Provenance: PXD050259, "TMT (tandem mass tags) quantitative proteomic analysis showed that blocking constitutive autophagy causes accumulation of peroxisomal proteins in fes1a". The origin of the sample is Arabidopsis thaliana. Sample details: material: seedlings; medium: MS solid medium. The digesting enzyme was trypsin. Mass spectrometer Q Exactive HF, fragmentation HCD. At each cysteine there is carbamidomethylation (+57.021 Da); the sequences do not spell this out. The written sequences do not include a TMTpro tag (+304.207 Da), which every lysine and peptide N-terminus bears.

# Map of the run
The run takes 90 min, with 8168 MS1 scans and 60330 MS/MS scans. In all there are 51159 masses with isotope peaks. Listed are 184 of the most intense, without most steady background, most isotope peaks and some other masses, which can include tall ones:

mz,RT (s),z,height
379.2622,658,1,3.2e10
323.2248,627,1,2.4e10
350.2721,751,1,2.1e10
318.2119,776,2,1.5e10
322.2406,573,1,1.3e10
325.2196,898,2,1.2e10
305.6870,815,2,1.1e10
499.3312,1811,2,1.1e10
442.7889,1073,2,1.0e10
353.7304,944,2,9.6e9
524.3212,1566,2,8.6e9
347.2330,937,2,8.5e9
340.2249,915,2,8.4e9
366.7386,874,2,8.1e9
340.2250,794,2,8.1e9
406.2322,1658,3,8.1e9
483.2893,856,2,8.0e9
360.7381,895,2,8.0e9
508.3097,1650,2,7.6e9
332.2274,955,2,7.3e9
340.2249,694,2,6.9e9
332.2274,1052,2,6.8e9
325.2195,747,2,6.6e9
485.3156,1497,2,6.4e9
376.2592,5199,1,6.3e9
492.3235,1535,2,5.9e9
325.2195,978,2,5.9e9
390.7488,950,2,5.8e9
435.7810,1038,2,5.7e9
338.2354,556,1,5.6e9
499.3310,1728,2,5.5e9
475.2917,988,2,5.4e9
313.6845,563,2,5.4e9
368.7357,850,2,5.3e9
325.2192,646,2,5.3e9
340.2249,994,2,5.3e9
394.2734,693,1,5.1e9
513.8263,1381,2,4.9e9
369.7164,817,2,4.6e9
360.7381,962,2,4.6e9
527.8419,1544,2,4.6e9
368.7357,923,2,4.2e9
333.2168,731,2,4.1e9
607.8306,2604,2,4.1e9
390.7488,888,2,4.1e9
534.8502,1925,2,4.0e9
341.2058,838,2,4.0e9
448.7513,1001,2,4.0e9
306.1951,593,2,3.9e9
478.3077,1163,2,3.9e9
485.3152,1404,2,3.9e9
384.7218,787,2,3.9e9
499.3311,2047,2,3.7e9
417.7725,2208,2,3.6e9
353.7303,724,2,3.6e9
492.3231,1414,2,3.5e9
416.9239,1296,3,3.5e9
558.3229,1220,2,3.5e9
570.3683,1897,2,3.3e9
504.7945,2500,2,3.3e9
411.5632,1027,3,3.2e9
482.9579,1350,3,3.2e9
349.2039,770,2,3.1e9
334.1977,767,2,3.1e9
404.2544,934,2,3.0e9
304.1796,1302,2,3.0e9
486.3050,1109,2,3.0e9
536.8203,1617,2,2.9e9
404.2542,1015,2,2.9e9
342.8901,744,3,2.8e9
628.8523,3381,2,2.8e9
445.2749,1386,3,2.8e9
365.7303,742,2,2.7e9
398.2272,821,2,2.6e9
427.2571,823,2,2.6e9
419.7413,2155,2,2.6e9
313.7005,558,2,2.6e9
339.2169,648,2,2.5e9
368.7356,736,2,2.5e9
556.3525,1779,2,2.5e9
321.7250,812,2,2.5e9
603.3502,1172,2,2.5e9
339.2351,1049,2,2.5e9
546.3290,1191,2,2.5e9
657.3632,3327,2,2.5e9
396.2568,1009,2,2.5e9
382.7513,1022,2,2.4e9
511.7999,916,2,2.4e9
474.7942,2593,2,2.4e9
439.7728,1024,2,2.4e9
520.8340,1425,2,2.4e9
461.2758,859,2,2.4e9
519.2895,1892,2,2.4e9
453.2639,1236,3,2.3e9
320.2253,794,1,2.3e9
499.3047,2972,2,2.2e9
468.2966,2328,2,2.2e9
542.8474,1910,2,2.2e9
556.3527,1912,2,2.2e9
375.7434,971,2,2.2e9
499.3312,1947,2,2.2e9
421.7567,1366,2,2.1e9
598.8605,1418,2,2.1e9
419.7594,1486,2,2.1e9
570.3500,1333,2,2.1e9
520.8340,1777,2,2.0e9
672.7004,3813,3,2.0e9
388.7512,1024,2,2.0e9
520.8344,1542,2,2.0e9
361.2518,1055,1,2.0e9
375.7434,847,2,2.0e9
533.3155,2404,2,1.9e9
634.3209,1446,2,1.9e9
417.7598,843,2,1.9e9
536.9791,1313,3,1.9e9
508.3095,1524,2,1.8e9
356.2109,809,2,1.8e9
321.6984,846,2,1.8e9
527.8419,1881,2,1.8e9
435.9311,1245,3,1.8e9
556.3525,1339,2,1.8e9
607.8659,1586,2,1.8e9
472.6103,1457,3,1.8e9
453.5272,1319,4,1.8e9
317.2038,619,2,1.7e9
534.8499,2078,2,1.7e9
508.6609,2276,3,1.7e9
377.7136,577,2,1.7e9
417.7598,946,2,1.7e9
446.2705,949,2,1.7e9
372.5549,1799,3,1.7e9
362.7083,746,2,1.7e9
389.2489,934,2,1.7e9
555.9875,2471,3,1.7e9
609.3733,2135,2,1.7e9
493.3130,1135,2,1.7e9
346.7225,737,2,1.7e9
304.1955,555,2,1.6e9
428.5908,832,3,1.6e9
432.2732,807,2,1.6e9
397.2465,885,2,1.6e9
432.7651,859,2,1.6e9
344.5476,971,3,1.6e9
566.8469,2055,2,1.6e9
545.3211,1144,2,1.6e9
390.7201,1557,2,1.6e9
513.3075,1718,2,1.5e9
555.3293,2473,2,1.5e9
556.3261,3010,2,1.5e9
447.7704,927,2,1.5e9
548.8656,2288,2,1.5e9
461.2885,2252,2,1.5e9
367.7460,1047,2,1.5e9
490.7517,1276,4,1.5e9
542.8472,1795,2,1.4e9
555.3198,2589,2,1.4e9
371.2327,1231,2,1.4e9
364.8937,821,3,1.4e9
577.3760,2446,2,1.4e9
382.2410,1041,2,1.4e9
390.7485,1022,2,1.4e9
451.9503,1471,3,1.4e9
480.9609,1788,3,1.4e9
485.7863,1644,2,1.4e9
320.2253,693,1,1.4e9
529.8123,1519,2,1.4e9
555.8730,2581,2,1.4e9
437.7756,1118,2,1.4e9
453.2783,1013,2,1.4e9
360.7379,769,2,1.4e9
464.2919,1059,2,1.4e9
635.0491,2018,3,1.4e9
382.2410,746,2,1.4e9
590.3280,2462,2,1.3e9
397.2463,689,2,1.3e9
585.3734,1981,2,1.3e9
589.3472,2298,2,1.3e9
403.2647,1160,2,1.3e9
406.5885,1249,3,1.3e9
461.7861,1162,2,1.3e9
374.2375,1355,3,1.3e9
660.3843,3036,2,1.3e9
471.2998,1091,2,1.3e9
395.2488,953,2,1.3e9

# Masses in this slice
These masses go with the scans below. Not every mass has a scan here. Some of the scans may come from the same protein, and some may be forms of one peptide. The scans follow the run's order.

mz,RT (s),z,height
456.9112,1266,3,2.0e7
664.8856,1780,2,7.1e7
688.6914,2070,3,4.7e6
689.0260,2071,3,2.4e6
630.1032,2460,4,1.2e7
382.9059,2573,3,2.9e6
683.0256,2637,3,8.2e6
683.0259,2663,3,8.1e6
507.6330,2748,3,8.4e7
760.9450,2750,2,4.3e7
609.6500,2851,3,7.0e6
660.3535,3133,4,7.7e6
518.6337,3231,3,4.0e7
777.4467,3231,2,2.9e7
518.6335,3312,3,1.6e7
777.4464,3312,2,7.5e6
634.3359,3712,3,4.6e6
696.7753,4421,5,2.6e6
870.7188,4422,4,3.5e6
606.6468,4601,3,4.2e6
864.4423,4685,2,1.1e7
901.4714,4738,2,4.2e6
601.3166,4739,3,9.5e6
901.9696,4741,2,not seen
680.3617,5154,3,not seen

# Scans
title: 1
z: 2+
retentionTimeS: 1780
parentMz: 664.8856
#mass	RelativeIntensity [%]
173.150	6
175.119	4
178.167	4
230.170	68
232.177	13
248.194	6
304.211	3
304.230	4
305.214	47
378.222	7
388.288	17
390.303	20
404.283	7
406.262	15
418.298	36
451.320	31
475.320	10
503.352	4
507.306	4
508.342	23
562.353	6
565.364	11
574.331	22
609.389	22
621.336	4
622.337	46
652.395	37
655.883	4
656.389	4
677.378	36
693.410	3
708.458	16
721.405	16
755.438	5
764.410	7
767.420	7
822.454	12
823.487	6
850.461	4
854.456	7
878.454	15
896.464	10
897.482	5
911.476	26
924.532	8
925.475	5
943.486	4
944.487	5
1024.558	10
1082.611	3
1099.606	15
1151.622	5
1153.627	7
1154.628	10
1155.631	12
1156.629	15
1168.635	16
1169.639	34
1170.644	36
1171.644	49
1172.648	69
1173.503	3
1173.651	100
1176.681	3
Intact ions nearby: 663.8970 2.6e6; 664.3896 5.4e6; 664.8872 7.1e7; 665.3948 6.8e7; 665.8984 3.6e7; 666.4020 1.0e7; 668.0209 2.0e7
Fragment ions: 305.214 -> whole tag, 390.303 -> a1, 418.298 -> b1, 451.320 -> y1, 475.320 -> b2, 562.353 -> b3, 565.364 -> y2, 652.395 -> y3, 655.883 -> parent-H2O++, 656.389 -> parent-H2O++ M+1, 677.378 -> b4, 764.410 -> b5, 767.420 -> y4, 850.461 -> a6, 854.456 -> y5, 878.454 -> b6, 911.476 -> y6
Best hit: LGSDSNK (confidence 0.99)
Another precursor seems to contribute: TTDVTGK (2+), giving 507.306 -> b2, 508.342 -> y2, 609.389 -> y3, 622.337 -> b3, 708.458 -> y4, 721.405 -> b4, 822.454 -> b5, 823.487 -> y5, 924.532 -> y6

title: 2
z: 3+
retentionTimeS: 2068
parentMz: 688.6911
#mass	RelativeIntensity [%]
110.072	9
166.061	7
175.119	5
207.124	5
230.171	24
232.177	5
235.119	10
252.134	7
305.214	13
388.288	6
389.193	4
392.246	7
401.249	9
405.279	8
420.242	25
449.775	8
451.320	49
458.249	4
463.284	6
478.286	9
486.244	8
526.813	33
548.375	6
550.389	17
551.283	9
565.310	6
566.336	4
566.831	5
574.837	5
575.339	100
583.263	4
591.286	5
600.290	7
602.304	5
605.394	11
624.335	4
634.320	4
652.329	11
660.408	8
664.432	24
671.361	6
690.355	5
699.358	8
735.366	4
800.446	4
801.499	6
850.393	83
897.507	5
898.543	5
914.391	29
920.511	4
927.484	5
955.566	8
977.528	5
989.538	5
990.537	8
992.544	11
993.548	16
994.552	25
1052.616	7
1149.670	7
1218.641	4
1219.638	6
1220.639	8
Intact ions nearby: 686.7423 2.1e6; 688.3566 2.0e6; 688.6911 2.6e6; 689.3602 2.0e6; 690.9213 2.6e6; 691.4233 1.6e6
Fragment ions: 110.072 -> immonium H, 207.124 -> internal PH-CO, 235.119 -> internal PH, 252.134 -> internal PPG, 305.214 -> whole tag, 389.193 -> internal PGPH, 392.246 -> a1, 401.249 -> y4++, 420.242 -> b1, 449.775 -> y5++, 451.320 -> y1, 478.286 -> y6++, 486.244 -> internal PPGPH, 526.813 -> y7++, 550.389 -> y2, 551.283 -> b2, 566.831 -> y8-NH3++, 575.339 -> y8++, 600.290 -> internal PPGPHN, 602.304 -> internal PGPHNV, 624.335 -> a3, 634.320 -> b3-H2O, 652.329 -> b3, 664.432 -> y3, 735.366 -> b4-CH4SO, 850.393 -> b5-CH4SO, 898.543 -> y5, 914.391 -> b5, 955.566 -> y6, 1052.616 -> y7, 1149.670 -> y8
Best hit: DMTM(ox)DPPGPHNVK at M+1 (confidence 0.99)

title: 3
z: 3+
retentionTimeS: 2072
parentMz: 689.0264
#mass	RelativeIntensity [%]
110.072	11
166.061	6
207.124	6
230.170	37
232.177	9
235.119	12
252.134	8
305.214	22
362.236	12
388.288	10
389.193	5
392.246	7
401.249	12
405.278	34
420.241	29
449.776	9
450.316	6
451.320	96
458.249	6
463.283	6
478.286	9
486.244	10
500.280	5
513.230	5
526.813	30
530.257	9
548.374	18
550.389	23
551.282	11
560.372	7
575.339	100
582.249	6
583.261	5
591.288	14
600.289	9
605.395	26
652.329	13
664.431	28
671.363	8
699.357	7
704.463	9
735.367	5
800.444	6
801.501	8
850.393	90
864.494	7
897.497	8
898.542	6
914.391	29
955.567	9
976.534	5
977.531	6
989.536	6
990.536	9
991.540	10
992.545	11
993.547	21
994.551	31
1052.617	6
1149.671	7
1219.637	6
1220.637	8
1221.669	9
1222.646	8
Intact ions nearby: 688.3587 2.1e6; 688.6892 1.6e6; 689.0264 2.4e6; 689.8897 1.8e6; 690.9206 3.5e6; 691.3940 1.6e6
Fragment ions: 110.072 -> immonium H, 207.124 -> internal PH-CO, 235.119 -> internal PH, 252.134 -> internal PPG, 305.214 -> whole tag, 389.193 -> internal PGPH, 392.246 -> a1, 401.249 -> y4++, 420.241 -> b1, 449.776 -> y5++, 451.320 -> y1, 478.286 -> y6++, 486.244 -> internal PPGPH, 526.813 -> y7++, 550.389 -> y2, 551.282 -> b2, 575.339 -> y8++, 600.289 -> internal PPGPHN, 652.329 -> b3, 664.431 -> y3, 735.367 -> b4-CH4SO, 850.393 -> b5-CH4SO, 898.542 -> y5, 914.391 -> b5, 955.567 -> y6, 1052.617 -> y7, 1149.671 -> y8
Best hit: DMTM(ox)DPPGPHNVK at M+2 (confidence 0.99)

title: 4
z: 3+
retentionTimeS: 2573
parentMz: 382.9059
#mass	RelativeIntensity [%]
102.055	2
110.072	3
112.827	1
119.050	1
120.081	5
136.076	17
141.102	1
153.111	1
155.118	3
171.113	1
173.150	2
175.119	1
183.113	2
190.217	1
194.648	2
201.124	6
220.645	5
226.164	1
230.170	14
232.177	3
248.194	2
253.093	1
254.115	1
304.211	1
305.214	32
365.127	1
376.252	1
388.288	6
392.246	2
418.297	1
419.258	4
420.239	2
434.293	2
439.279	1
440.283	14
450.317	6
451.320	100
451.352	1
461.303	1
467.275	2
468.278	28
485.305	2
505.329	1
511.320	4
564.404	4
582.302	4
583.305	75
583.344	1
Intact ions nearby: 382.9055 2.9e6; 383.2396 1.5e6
Fragment ions: none
Best hit: no peptide assigned

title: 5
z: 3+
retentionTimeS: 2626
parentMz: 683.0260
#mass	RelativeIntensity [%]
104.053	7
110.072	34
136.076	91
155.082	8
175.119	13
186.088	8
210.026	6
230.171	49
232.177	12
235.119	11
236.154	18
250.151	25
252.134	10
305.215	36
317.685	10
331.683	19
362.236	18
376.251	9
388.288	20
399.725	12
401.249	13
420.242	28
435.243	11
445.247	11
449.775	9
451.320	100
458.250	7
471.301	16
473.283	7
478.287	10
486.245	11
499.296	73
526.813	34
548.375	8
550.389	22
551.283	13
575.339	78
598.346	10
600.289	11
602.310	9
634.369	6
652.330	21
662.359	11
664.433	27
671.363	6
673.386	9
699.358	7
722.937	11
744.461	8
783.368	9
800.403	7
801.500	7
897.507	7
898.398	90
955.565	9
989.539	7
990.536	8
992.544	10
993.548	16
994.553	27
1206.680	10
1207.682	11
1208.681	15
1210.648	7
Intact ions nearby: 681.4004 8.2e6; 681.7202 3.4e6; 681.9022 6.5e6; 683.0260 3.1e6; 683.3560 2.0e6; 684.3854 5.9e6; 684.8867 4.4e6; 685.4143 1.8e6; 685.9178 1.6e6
Fragment ions: 104.053 -> immonium M, 110.072 -> immonium H, 155.082 -> internal PG, 235.119 -> internal PH, 252.134 -> internal PPG, 305.215 -> whole tag, 401.249 -> y4++, 420.242 -> b1, 449.775 -> y5++, 451.320 -> y1, 478.287 -> y6++, 486.245 -> internal PPGPH, 526.813 -> y7++, 550.389 -> y2, 551.283 -> b2, 575.339 -> y8++, 600.289 -> internal PPGPHN, 602.310 -> internal PGPHNV, 652.330 -> b3, 664.433 -> y3, 783.368 -> b4, 898.398 -> b5, 955.565 -> y6
Best hit: DMTMDPPGPHNVK (confidence 0.99)

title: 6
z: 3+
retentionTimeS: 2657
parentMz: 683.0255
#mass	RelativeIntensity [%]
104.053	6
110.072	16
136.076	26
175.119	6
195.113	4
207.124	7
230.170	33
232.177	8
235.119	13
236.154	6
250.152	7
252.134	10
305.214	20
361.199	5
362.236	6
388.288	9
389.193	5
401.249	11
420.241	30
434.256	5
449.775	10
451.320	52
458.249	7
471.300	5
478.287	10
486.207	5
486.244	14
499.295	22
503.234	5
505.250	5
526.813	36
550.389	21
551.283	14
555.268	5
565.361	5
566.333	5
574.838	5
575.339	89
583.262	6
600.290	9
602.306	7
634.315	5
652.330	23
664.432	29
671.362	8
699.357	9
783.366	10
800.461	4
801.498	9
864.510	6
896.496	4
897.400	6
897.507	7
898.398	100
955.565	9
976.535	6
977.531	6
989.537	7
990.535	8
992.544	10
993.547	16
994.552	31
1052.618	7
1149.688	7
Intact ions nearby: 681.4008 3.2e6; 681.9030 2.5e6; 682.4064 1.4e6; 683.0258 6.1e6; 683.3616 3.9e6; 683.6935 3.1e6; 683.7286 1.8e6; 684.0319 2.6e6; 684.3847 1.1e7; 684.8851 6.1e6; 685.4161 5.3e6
Same precursor as scan 5. Recurring here: that scan's y2, y3, y4++, y5++, y6, y6++, y7++ and y8++.
Fragment ions: 104.053 -> immonium M, 110.072 -> immonium H, 195.113 -> internal PP, 207.124 -> internal PH-CO, 235.119 -> internal PH, 252.134 -> internal PPG, 305.214 -> whole tag, 389.193 -> internal PGPH, 401.249 -> y4++, 420.241 -> b1, 449.775 -> y5++, 451.320 -> y1, 478.287 -> y6++, 486.244 -> internal PPGPH, 503.234 -> internal PGPHN, 526.813 -> y7++, 550.389 -> y2, 551.283 -> b2, 575.339 -> y8++, 600.290 -> internal PPGPHN, 602.306 -> internal PGPHNV, 634.315 -> b3-H2O, 652.330 -> b3, 664.432 -> y3, 783.366 -> b4, 801.498 -> y4, 898.398 -> b5, 955.565 -> y6, 1052.618 -> y7
Best hit: DMTMDPPGPHNVK (confidence 0.99)

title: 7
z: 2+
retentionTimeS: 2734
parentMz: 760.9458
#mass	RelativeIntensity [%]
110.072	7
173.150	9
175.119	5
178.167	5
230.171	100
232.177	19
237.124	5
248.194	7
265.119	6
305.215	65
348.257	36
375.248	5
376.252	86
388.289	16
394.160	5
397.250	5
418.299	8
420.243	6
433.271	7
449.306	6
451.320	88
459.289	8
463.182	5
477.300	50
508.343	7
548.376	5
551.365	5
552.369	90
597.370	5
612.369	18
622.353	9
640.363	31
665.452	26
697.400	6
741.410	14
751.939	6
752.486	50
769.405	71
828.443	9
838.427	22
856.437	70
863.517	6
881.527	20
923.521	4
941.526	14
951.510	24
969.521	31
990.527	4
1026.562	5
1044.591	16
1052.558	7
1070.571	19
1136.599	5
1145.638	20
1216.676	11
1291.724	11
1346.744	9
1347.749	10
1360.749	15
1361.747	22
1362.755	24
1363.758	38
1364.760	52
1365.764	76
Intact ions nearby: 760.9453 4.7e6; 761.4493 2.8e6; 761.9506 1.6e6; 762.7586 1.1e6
Fragment ions: 237.124 -> internal TY-CO, 265.119 -> internal TY, 305.215 -> whole tag, 348.257 -> a1, 376.252 -> b1, 394.160 -> internal TYE, 449.306 -> a2, 451.320 -> y1, 459.289 -> b2-H2O, 477.300 -> b2, 552.369 -> y2, 612.369 -> a3, 622.353 -> b3-H2O, 640.363 -> b3, 665.452 -> y3, 741.410 -> a4, 751.939 -> parent-H2O++, 752.486 -> y4, 769.405 -> b4, 828.443 -> a5, 838.427 -> b5-H2O, 856.437 -> b5, 863.517 -> y5-H2O, 881.527 -> y5, 941.526 -> a6, 951.510 -> b6-H2O, 969.521 -> b6, 1044.591 -> y6, 1052.558 -> b7-H2O, 1070.571 -> b7, 1145.638 -> y7
Best hit: ATYESITK (confidence 0.99)

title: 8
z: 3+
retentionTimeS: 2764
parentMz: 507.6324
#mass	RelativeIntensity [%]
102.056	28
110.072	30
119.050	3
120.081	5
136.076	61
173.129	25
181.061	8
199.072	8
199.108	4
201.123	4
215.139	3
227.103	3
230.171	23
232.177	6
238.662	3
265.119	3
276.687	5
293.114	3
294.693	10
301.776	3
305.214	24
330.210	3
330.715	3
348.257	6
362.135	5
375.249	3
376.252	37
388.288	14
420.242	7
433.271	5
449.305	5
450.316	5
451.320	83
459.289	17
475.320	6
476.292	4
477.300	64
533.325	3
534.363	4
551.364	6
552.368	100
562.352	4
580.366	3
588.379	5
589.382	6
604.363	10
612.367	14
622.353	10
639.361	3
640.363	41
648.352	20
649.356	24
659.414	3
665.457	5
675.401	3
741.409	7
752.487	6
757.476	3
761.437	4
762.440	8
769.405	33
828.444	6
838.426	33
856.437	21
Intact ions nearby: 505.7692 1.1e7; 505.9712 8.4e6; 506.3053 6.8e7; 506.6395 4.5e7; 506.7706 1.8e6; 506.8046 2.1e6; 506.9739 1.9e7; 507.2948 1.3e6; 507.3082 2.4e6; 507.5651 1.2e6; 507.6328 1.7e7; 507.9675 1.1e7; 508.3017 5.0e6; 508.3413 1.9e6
Same neutral mass as scan 7, in a different charge state. The peaks in common include that scan's b2, b3, b4, b5, y1, y2, y3 and y4.
Fragment ions: 102.056 -> immonium E, 136.076 -> immonium Y, 173.129 -> internal SI-CO, 201.123 -> internal SI, 215.139 -> internal IT, 265.119 -> internal TY, 276.687 -> y2++, 293.114 -> internal YE, 305.214 -> whole tag, 348.257 -> a1, 376.252 -> b1, 449.305 -> a2, 451.320 -> y1, 459.289 -> b2-H2O, 477.300 -> b2, 552.368 -> y2, 612.367 -> a3, 622.353 -> b3-H2O, 640.363 -> b3, 665.457 -> y3, 741.409 -> a4, 752.487 -> y4, 769.405 -> b4, 828.444 -> a5, 838.426 -> b5-H2O, 856.437 -> b5
Best hit: ATYESITK (confidence 0.99)

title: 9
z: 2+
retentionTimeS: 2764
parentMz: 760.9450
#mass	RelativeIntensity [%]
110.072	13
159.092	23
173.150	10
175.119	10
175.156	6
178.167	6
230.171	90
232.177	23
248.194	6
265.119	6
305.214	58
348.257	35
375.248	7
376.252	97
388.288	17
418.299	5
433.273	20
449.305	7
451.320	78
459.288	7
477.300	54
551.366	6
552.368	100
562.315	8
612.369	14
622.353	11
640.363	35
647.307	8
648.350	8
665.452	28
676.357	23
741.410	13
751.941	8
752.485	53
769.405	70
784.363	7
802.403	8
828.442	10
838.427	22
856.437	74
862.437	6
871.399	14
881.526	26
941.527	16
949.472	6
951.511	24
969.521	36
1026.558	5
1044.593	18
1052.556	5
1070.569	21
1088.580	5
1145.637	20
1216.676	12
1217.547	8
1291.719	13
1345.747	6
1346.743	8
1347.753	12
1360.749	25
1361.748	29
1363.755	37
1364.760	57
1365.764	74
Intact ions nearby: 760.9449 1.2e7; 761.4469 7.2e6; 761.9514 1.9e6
Same neutral mass as scan 8, in a different charge state and at about the same time. The peaks in common include scan 8's b2, b3, b4, b5, y1, y2, y3 and y4.
Fragment ions: 265.119 -> internal TY, 305.214 -> whole tag, 348.257 -> a1, 376.252 -> b1, 449.305 -> a2, 451.320 -> y1, 459.288 -> b2-H2O, 477.300 -> b2, 552.368 -> y2, 612.369 -> a3, 622.353 -> b3-H2O, 640.363 -> b3, 665.452 -> y3, 741.410 -> a4, 751.941 -> parent-H2O++, 752.485 -> y4, 769.405 -> b4, 828.442 -> a5, 838.427 -> b5-H2O, 856.437 -> b5, 881.526 -> y5, 941.527 -> a6, 951.511 -> b6-H2O, 969.521 -> b6, 1044.593 -> y6, 1052.556 -> b7-H2O, 1070.569 -> b7, 1145.637 -> y7
Best hit: ATYESITK (confidence 0.99)

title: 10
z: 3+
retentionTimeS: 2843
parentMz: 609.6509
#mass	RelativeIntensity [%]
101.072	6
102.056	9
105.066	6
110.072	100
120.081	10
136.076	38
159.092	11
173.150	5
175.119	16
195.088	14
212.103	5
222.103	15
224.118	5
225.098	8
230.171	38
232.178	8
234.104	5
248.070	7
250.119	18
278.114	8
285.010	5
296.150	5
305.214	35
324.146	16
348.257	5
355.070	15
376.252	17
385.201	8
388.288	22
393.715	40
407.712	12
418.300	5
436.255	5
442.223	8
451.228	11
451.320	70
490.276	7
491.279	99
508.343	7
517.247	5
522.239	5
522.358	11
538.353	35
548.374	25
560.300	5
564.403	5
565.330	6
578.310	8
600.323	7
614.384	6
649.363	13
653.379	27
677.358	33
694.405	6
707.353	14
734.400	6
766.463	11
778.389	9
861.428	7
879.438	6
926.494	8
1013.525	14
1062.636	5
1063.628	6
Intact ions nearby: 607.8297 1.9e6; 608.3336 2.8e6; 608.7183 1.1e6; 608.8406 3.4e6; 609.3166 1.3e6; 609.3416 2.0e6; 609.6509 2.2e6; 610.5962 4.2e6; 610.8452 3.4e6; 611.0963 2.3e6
Fragment ions: 110.072 -> immonium H, 159.092 -> immonium W, 225.098 -> internal HS, 248.070 -> internal SC, 296.150 -> internal WH-CO, 305.214 -> whole tag, 324.146 -> internal WH, 348.257 -> a1, 376.252 -> b1, 407.712 -> b4++, 442.223 -> b5-H2O++, 451.228 -> b5++, 451.320 -> y1, 491.279 -> b2, 522.239 -> b6-H2O++, 538.353 -> y2, 649.363 -> a3, 653.379 -> y3, 677.358 -> b3, 766.463 -> y4, 926.494 -> y5, 1013.525 -> y6
Best hit: ADWHSCLDSK (confidence 0.99)

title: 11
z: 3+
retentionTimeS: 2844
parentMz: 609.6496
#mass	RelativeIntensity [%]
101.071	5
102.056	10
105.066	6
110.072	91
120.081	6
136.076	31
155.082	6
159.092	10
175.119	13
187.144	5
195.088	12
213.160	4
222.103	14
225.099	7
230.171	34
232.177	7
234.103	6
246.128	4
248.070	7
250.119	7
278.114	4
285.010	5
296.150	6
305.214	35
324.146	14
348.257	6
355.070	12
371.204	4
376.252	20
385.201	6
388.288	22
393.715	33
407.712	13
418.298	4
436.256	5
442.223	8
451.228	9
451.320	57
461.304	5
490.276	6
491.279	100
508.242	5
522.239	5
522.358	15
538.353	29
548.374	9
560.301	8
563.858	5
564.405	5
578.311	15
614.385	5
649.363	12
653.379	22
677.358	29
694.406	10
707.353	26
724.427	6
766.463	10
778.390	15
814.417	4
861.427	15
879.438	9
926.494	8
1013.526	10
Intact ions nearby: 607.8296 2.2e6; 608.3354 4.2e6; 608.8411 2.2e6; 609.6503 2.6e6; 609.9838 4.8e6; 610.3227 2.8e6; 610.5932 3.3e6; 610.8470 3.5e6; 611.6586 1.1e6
The same precursor as scan 10 and at about the same time. The peaks in common include scan 10's b4++, b5++, y1, y2, y3, y4, y5 and y6.
Fragment ions: 110.072 -> immonium H, 159.092 -> immonium W, 225.099 -> internal HS, 248.070 -> internal SC, 296.150 -> internal WH-CO, 305.214 -> whole tag, 324.146 -> internal WH, 348.257 -> a1, 376.252 -> b1, 407.712 -> b4++, 442.223 -> b5-H2O++, 451.228 -> b5++, 451.320 -> y1, 491.279 -> b2, 522.239 -> b6-H2O++, 538.353 -> y2, 649.363 -> a3, 653.379 -> y3, 677.358 -> b3, 766.463 -> y4, 814.417 -> b4, 926.494 -> y5, 1013.526 -> y6
Best hit: ADWHSCLDSK (confidence 0.99)

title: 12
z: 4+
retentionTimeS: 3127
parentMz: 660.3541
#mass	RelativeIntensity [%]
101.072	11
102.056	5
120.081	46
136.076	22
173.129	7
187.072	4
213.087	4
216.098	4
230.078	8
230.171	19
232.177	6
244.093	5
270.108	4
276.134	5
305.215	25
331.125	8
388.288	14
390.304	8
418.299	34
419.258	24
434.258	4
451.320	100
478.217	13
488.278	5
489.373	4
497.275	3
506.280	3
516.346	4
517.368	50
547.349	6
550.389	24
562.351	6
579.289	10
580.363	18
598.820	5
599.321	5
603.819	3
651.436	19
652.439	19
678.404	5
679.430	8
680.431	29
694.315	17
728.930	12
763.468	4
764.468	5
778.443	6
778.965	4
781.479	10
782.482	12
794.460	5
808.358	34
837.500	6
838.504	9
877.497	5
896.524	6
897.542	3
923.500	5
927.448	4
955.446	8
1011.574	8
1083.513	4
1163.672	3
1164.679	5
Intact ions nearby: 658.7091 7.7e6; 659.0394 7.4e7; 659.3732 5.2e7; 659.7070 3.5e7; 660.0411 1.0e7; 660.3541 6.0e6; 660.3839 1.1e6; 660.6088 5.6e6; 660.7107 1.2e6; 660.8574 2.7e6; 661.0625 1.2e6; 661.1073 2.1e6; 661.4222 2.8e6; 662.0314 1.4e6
Fragment ions: 101.072 -> immonium Q, 102.056 -> immonium E, 120.081 -> immonium F, 305.215 -> whole tag, 419.258 -> b1, 451.320 -> y1, 562.351 -> y2-H2O, 579.289 -> b2, 580.363 -> y2, 678.404 -> y6++, 679.430 -> y3, 694.315 -> b3, 728.930 -> y7++, 794.460 -> y4, 808.358 -> b4, 923.500 -> y5
Best hit: NCDNFQVTKEDVEK (confidence 0.99)
Another precursor seems to contribute: LVYTNDQGETVK (3+), giving 517.368 -> b2, 550.389 -> y2, 651.436 -> y3, 680.431 -> b3, 781.479 -> b4, 837.500 -> y5

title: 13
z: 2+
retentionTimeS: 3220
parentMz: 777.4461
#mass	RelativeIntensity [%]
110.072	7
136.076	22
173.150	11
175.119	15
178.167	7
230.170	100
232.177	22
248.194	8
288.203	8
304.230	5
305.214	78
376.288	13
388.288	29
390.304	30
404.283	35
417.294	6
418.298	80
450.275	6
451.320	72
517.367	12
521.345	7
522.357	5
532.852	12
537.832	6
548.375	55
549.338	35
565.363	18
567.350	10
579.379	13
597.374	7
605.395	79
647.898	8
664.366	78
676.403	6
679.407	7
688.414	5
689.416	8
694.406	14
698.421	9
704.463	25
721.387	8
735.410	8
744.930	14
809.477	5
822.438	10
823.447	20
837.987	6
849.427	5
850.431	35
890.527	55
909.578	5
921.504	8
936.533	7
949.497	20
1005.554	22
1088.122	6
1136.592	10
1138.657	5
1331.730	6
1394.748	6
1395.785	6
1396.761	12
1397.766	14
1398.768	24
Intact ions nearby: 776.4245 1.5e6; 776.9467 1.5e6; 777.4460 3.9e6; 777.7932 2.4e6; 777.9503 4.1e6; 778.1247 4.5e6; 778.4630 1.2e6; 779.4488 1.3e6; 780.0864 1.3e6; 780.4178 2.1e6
Fragment ions: 305.214 -> whole tag, 390.304 -> a1, 418.298 -> b1, 451.320 -> y1, 521.345 -> a2, 548.375 -> y2, 549.338 -> b2, 605.395 -> y3, 664.366 -> b3, 704.463 -> y4, 721.387 -> b4, 822.438 -> a5, 850.431 -> b5, 890.527 -> y6, 921.504 -> a6, 949.497 -> b6, 1005.554 -> y7, 1136.592 -> y8
Best hit: LMN(deam)GEVGPK (confidence 0.99)

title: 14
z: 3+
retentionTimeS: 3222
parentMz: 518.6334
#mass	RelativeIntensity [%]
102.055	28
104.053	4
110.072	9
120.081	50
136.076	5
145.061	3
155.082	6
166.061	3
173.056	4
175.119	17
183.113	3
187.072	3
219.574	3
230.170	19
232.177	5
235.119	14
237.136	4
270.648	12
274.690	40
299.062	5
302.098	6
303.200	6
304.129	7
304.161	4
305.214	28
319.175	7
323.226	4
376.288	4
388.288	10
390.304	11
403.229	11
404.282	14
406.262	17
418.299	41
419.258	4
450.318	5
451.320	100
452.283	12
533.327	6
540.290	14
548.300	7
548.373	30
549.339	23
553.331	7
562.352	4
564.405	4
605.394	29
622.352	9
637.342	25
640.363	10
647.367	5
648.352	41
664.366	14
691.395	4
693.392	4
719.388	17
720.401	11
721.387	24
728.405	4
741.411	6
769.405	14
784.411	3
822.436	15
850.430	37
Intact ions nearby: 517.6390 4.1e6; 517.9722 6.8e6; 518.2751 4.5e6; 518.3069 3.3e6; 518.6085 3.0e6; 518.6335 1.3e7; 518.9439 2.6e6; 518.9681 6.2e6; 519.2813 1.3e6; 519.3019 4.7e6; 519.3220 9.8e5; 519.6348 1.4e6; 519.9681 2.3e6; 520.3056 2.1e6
The same neutral mass as scan 13, at another charge and at about the same time. Shared peaks include that scan's b1, b2, b3, b4, b5, y1, y2 and y3.
Fragment ions: 102.055 -> immonium E, 104.053 -> immonium M, 145.061 -> internal N(deam)G-CO, 155.082 -> internal GP, 173.056 -> internal N(deam)G, 187.072 -> internal GE, 274.690 -> y2++, 302.098 -> internal N(deam)GE, 303.200 -> y3++, 305.214 -> whole tag, 390.304 -> a1, 418.299 -> b1, 451.320 -> y1, 548.373 -> y2, 549.339 -> b2, 605.394 -> y3, 664.366 -> b3, 693.392 -> a4, 721.387 -> b4, 822.436 -> a5, 850.430 -> b5
Best hit: LMN(deam)GEVGPK (confidence 0.99)

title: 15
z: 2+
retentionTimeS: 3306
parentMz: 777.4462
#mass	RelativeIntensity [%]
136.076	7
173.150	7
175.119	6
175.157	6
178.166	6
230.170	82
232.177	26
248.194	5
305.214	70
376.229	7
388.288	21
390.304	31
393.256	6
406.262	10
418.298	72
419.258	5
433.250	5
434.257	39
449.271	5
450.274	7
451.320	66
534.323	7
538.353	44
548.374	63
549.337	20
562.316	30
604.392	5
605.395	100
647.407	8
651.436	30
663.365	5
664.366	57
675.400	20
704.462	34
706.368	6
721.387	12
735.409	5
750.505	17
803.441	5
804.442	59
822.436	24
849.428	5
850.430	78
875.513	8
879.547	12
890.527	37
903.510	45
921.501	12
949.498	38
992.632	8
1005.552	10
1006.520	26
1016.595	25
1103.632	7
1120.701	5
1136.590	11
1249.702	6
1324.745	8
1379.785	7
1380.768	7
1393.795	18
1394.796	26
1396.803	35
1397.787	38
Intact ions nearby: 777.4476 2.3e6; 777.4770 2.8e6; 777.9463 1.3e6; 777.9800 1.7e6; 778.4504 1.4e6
The same precursor as scan 13. Recurring here: scan 13's b6, y1, y2, y3, y4, y6, y7 and y8.
Fragment ions: 305.214 -> whole tag, 390.304 -> a1, 418.298 -> b1, 451.320 -> y1, 548.374 -> y2, 549.337 -> b2, 605.395 -> y3, 664.366 -> b3, 704.462 -> y4, 721.387 -> b4, 822.436 -> a5, 850.430 -> b5, 890.527 -> y6, 921.501 -> a6, 949.498 -> b6, 1005.552 -> y7, 1006.520 -> b7, 1136.590 -> y8
Best hit: LMN(deam)GEVGPK (confidence 0.99)

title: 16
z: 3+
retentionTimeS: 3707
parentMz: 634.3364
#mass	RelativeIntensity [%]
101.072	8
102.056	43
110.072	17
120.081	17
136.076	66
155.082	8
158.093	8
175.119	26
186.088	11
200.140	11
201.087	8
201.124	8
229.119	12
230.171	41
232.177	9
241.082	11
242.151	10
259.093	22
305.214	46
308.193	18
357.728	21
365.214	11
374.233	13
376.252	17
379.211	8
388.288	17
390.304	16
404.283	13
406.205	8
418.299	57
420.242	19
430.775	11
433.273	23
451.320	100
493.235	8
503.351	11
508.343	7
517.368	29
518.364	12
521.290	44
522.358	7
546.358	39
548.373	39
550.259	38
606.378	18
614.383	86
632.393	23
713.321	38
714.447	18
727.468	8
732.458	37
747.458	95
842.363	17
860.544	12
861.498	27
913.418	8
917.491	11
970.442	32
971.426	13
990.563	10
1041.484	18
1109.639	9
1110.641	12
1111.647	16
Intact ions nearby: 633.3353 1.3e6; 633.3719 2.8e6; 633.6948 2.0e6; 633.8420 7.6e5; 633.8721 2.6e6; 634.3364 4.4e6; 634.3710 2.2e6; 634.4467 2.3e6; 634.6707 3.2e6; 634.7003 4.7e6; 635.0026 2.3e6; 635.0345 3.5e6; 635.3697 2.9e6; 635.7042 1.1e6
Fragment ions: 102.056 -> immonium E, 136.076 -> immonium Y, 158.093 -> y1-NH3, 175.119 -> y1, 242.151 -> internal LAG, 305.214 -> whole tag, 406.205 -> y4, 420.242 -> b1, 493.235 -> y5, 521.290 -> b2, 550.259 -> y6, 606.378 -> a3, 713.321 -> y7, 747.458 -> b4, 842.363 -> y8, 860.544 -> b5
Best hit: DTIILAGAEYGSGSSR (confidence 0.99)
Another precursor seems to contribute: AGISVEEANIYK (3+), giving 433.273 -> b2, 451.320 -> y1, 546.358 -> b3, 614.383 -> y2, 727.468 -> y3, 732.458 -> b5, 861.498 -> b6

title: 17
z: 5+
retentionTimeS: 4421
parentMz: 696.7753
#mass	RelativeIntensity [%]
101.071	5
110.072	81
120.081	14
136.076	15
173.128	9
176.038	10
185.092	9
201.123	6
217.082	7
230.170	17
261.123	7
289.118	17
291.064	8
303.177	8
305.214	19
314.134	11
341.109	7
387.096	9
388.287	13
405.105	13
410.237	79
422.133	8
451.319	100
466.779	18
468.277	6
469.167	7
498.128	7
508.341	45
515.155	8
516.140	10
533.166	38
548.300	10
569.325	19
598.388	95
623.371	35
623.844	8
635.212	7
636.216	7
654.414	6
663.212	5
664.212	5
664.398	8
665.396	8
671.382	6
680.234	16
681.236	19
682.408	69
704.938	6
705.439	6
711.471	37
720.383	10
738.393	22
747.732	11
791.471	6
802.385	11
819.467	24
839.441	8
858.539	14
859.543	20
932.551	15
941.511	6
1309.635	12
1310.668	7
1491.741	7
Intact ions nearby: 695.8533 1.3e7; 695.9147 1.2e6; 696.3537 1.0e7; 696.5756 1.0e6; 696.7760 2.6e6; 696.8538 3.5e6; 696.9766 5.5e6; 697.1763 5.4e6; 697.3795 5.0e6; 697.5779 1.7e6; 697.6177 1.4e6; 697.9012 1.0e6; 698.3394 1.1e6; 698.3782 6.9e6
Fragment ions: 101.071 -> immonium Q, 110.072 -> immonium H, 136.076 -> immonium Y, 173.128 -> internal IS-CO, 201.123 -> internal IS, 217.082 -> internal TD, 305.214 -> whole tag, 314.134 -> internal PTD, 410.237 -> b4++, 451.319 -> y1, 466.779 -> b5++, 468.277 -> b1, 508.341 -> y2, 569.325 -> b2, 623.371 -> y3, 654.414 -> a3, 664.398 -> b3-H2O, 682.408 -> b3, 720.383 -> y4-H2O, 738.393 -> y4, 747.732 -> b17+++, 791.471 -> a4, 819.467 -> b4, 839.441 -> y5, 932.551 -> b5
Best hit: YTIHLPTDISEIRPGQDVTVTTDN(deam)GK (confidence 0.90)

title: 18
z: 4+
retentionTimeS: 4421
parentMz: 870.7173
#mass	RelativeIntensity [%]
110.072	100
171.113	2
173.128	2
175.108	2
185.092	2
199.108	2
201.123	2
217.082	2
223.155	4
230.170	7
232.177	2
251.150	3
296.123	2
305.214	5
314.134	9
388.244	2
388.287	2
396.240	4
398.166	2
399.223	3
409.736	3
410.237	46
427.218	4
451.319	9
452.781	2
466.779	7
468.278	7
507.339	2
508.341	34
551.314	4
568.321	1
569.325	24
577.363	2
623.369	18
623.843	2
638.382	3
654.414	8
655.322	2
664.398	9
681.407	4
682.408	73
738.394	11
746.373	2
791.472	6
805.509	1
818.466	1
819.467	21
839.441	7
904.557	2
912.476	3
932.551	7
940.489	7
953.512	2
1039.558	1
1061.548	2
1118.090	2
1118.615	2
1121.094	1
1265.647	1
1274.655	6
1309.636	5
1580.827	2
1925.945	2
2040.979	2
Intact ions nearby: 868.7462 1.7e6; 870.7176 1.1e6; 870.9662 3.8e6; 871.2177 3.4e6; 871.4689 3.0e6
The same neutral mass as scan 17, in a different charge state and at about the same time. The peaks in common include scan 17's b4++, b5, b5++, y1, y2, y3, y4 and y5.
Fragment ions: 110.072 -> immonium H, 171.113 -> internal PT-CO, 173.128 -> internal IS-CO, 199.108 -> internal PT, 201.123 -> internal IS, 217.082 -> internal TD, 223.155 -> internal IH-CO, 251.150 -> internal IH, 296.123 -> internal PTD-H2O, 305.214 -> whole tag, 314.134 -> internal PTD, 398.166 -> internal PGQD, 410.237 -> b4++, 427.218 -> internal LPTD, 451.319 -> y1, 466.779 -> b5++, 468.278 -> b1, 508.341 -> y2, 551.314 -> b2-H2O, 569.325 -> b2, 623.369 -> y3, 654.414 -> a3, 664.398 -> b3-H2O, 682.408 -> b3, 738.394 -> y4, 791.472 -> a4, 819.467 -> b4, 839.441 -> y5, 904.557 -> a5, 932.551 -> b5, 940.489 -> y6, 953.512 -> y15++, 1039.558 -> y7, 1061.548 -> y17++, 1118.090 -> y18++, 1121.094 -> b17++, 1265.647 -> y21-H2O++, 1274.655 -> y21++
Best hit: YTIHLPTDISEIRPGQDVTVTTDN(deam)GK (confidence 0.99)

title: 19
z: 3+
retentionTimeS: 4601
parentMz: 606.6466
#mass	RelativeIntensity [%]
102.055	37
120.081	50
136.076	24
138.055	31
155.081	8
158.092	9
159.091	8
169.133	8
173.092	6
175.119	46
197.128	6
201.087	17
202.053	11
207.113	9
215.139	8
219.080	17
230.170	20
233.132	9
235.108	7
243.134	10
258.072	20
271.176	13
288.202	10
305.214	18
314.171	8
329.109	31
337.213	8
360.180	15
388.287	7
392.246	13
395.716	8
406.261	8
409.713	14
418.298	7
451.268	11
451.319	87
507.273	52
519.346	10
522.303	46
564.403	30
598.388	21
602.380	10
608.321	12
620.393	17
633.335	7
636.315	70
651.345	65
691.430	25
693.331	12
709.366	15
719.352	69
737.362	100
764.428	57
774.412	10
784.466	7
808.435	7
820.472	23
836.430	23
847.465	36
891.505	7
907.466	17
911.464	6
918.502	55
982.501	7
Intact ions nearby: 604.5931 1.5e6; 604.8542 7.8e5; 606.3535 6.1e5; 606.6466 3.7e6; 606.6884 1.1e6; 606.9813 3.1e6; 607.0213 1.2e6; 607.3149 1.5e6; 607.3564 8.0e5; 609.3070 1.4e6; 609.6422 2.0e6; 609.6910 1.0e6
Fragment ions: 102.055 -> immonium E, 136.076 -> immonium Y, 158.092 -> y1-NH3, 173.092 -> internal EA-CO, 175.119 -> y1, 201.087 -> internal EA, 207.113 -> internal AY-CO, 215.139 -> internal IE-CO, 219.080 -> internal AM(ox), 235.108 -> internal AY, 243.134 -> internal IE, 271.176 -> y2-NH3, 288.202 -> y2, 305.214 -> whole tag, 314.171 -> internal IEA, 392.246 -> b1, 451.268 -> y3, 507.273 -> b2, 522.303 -> y4, 608.321 -> a3, 633.335 -> y5-H2O, 636.315 -> b3, 651.345 -> y5, 709.366 -> a4, 719.352 -> b4-H2O, 737.362 -> b4, 764.428 -> y6, 808.435 -> a5, 836.430 -> b5, 847.465 -> y7-CH4SO, 907.466 -> b6, 911.464 -> y7, 918.502 -> y8-CH4SO, 982.501 -> y8
Best hit: SDETVAM(ox)IEAYLR (confidence 0.99)
Another precursor seems to contribute: TLTAEAESFLK (3+), giving 451.319 -> y1, 519.346 -> b2, 564.403 -> y2, 620.393 -> b3, 691.430 -> b4, 820.472 -> b5, 891.505 -> b6

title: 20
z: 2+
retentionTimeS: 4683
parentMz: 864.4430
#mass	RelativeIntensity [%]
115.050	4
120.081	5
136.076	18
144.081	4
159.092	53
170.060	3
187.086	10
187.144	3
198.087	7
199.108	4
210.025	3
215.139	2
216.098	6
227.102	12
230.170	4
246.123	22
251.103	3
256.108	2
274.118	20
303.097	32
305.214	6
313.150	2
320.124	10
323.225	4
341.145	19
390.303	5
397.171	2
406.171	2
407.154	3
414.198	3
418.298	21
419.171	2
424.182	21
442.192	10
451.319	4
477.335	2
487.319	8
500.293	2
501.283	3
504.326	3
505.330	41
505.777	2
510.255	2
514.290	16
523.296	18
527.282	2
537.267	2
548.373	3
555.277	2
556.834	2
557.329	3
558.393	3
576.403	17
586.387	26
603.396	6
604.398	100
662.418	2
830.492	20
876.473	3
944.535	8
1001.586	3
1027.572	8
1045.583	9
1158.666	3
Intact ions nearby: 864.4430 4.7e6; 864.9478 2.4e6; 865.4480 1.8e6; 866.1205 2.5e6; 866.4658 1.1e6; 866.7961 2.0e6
Fragment ions: 136.076 -> immonium Y, 159.092 -> immonium W, 187.144 -> internal TL-CO, 198.087 -> internal NT-H2O, 199.108 -> internal PE-CO, 215.139 -> internal TL, 216.098 -> internal NT, 227.102 -> internal PE, 246.123 -> internal SW-CO, 251.103 -> internal YS, 256.108 -> internal SW-H2O, 274.118 -> internal SW, 305.214 -> whole tag, 320.124 -> y2, 341.145 -> internal PEN, 390.303 -> a1, 407.154 -> y3, 418.298 -> b1, 442.192 -> internal PENT, 477.335 -> a2, 487.319 -> b2-H2O, 505.330 -> b2, 555.277 -> internal PENTL, 576.403 -> a3, 586.387 -> b3-H2O, 604.398 -> b3, 830.492 -> b5, 944.535 -> b6, 1027.572 -> b7-H2O, 1045.583 -> b7, 1158.666 -> b8
Best hit: LSVPENTLYSWD (confidence 0.99)

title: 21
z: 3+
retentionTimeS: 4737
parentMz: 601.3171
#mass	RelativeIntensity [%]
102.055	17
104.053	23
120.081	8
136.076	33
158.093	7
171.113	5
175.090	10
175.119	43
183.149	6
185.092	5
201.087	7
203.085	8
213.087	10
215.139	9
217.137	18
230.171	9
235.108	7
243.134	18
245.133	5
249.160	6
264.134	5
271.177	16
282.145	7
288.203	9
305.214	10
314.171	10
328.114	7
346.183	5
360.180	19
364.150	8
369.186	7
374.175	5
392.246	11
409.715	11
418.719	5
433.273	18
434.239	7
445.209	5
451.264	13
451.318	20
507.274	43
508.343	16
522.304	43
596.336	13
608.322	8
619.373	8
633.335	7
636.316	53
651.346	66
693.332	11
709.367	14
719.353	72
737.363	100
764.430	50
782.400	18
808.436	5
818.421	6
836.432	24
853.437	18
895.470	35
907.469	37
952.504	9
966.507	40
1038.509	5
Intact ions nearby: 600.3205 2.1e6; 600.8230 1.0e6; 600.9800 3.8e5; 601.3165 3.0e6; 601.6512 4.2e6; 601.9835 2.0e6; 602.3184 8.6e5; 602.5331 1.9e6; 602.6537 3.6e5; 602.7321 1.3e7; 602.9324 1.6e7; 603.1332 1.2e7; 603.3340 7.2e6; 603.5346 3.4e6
Against scan 19, the neutral mass is about 15.99 Da lighter. The peaks in common include that scan's b5, b6, y1, y2, y3, y4, y5 and y6. Shifted by that mass: that scan's y7 to 895.470, y8 to 966.507.
Fragment ions: 102.055 -> immonium E, 104.053 -> immonium M, 136.076 -> immonium Y, 158.093 -> y1-NH3, 171.113 -> internal VA, 175.090 -> internal AM-CO, 175.119 -> y1, 201.087 -> internal EA, 203.085 -> internal AM, 215.139 -> internal IE-CO, 217.137 -> internal MI-CO, 235.108 -> internal AY, 243.134 -> internal IE, 245.133 -> internal MI, 271.177 -> y2-NH3, 288.203 -> y2, 305.214 -> whole tag, 314.171 -> internal IEA, 364.150 -> internal EAY, 374.175 -> internal MIE, 392.246 -> b1, 434.239 -> y3-NH3, 445.209 -> internal AMIE, 451.264 -> y3, 507.274 -> b2, 522.304 -> y4, 608.322 -> a3, 633.335 -> y5-H2O, 636.316 -> b3, 651.346 -> y5, 709.367 -> a4, 719.353 -> b4-H2O, 737.363 -> b4, 764.430 -> y6, 808.436 -> a5, 818.421 -> b5-H2O, 836.432 -> b5, 895.470 -> y7, 907.469 -> b6, 966.507 -> y8, 1038.509 -> b7
Best hit: SDETVAMIEAYLR (confidence 0.99)

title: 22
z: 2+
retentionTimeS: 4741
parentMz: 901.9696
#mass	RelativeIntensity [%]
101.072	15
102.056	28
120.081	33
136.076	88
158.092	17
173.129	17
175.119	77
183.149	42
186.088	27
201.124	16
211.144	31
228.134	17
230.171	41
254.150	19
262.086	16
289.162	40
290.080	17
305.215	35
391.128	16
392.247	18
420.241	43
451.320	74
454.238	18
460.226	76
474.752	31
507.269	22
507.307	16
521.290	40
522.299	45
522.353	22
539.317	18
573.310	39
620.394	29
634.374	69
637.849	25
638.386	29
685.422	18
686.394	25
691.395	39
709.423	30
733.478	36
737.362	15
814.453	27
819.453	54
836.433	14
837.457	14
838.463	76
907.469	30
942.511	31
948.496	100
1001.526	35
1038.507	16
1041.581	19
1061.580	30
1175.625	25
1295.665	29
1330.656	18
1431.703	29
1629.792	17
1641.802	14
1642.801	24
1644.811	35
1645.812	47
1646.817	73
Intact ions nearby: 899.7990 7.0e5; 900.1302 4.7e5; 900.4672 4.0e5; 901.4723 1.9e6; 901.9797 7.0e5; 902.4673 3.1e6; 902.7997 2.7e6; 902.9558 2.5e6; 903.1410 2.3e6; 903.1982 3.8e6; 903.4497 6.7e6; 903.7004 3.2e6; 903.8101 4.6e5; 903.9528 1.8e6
Fragment ions: 102.056 -> immonium E, 136.076 -> immonium Y, 158.092 -> y1-NH3, 175.119 -> y1, 305.215 -> whole tag, 392.247 -> b1, 474.752 -> y8-H2O++, 507.269 -> b2, 522.299 -> y4, 737.362 -> b4, 836.433 -> b5, 907.469 -> b6, 948.496 -> y8-H2O, 1038.507 -> b7, 1295.665 -> y11
Best hit: SDETVAMIEAYLR at M+1 (confidence 0.99)

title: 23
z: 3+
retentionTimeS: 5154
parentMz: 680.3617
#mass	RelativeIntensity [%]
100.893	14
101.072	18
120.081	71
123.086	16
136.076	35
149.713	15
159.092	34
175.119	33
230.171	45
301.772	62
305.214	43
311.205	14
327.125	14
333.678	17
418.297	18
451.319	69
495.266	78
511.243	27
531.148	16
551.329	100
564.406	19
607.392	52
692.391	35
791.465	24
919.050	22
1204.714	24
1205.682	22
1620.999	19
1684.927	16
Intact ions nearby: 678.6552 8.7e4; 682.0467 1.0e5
Fragment ions: none
Best hit: not identified

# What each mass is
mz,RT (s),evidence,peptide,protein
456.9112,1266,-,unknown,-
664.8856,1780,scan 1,LGSDSNK,ACO3
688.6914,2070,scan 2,DMTM(ox)DPPGPHNVK at M+1,ACO3
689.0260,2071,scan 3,DMTM(ox)DPPGPHNVK at M+2,ACO3
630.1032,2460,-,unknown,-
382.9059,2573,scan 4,unknown,-
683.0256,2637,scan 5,DMTMDPPGPHNVK,ACO3
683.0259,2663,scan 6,DMTMDPPGPHNVK,ACO3
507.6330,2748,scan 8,ATYESITK,ACO3
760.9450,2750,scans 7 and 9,ATYESITK,ACO3
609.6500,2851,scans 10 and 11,ADWHSCLDSK,ACO3
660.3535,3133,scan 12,NCDNFQVTKEDVEK,ACO3
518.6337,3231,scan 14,LMN(deam)GEVGPK,ACO3
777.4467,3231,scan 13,LMN(deam)GEVGPK,ACO3
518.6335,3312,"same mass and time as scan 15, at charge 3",LMN(deam)GEVGPK,ACO3
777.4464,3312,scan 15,LMN(deam)GEVGPK,ACO3
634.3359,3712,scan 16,DTIILAGAEYGSGSSR,ACO3 (or a close relative)
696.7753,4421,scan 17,YTIHLPTDISEIRPGQDVTVTTDN(deam)GK,ACO3
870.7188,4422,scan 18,YTIHLPTDISEIRPGQDVTVTTDN(deam)GK,ACO3
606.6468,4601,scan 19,SDETVAM(ox)IEAYLR,ACO3
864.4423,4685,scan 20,LSVPENTLYSWD,ACO3
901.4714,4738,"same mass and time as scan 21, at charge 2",SDETVAMIEAYLR,ACO3
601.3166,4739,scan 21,SDETVAMIEAYLR,ACO3
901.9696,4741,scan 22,SDETVAMIEAYLR at M+1,ACO3
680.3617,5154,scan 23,unknown,-

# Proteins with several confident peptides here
- Scans 1, 2, 3, 5, 6, 7, 8, 9, 10, 11, 12, 13, 14, 15, 16, 17, 18, 19, 20, 21 and 22: 10 peptides of Aconitate hydratase 3, mitochondrial (ACO3, Q9SIB9). These scans cover residues 145-158, 203-209, 422-434, 483-492, 707-714, 722-733, 747-759, 829-837, 862-877 and 932-957 of its 990 residues. 1 of the peptides could also come from a close relative.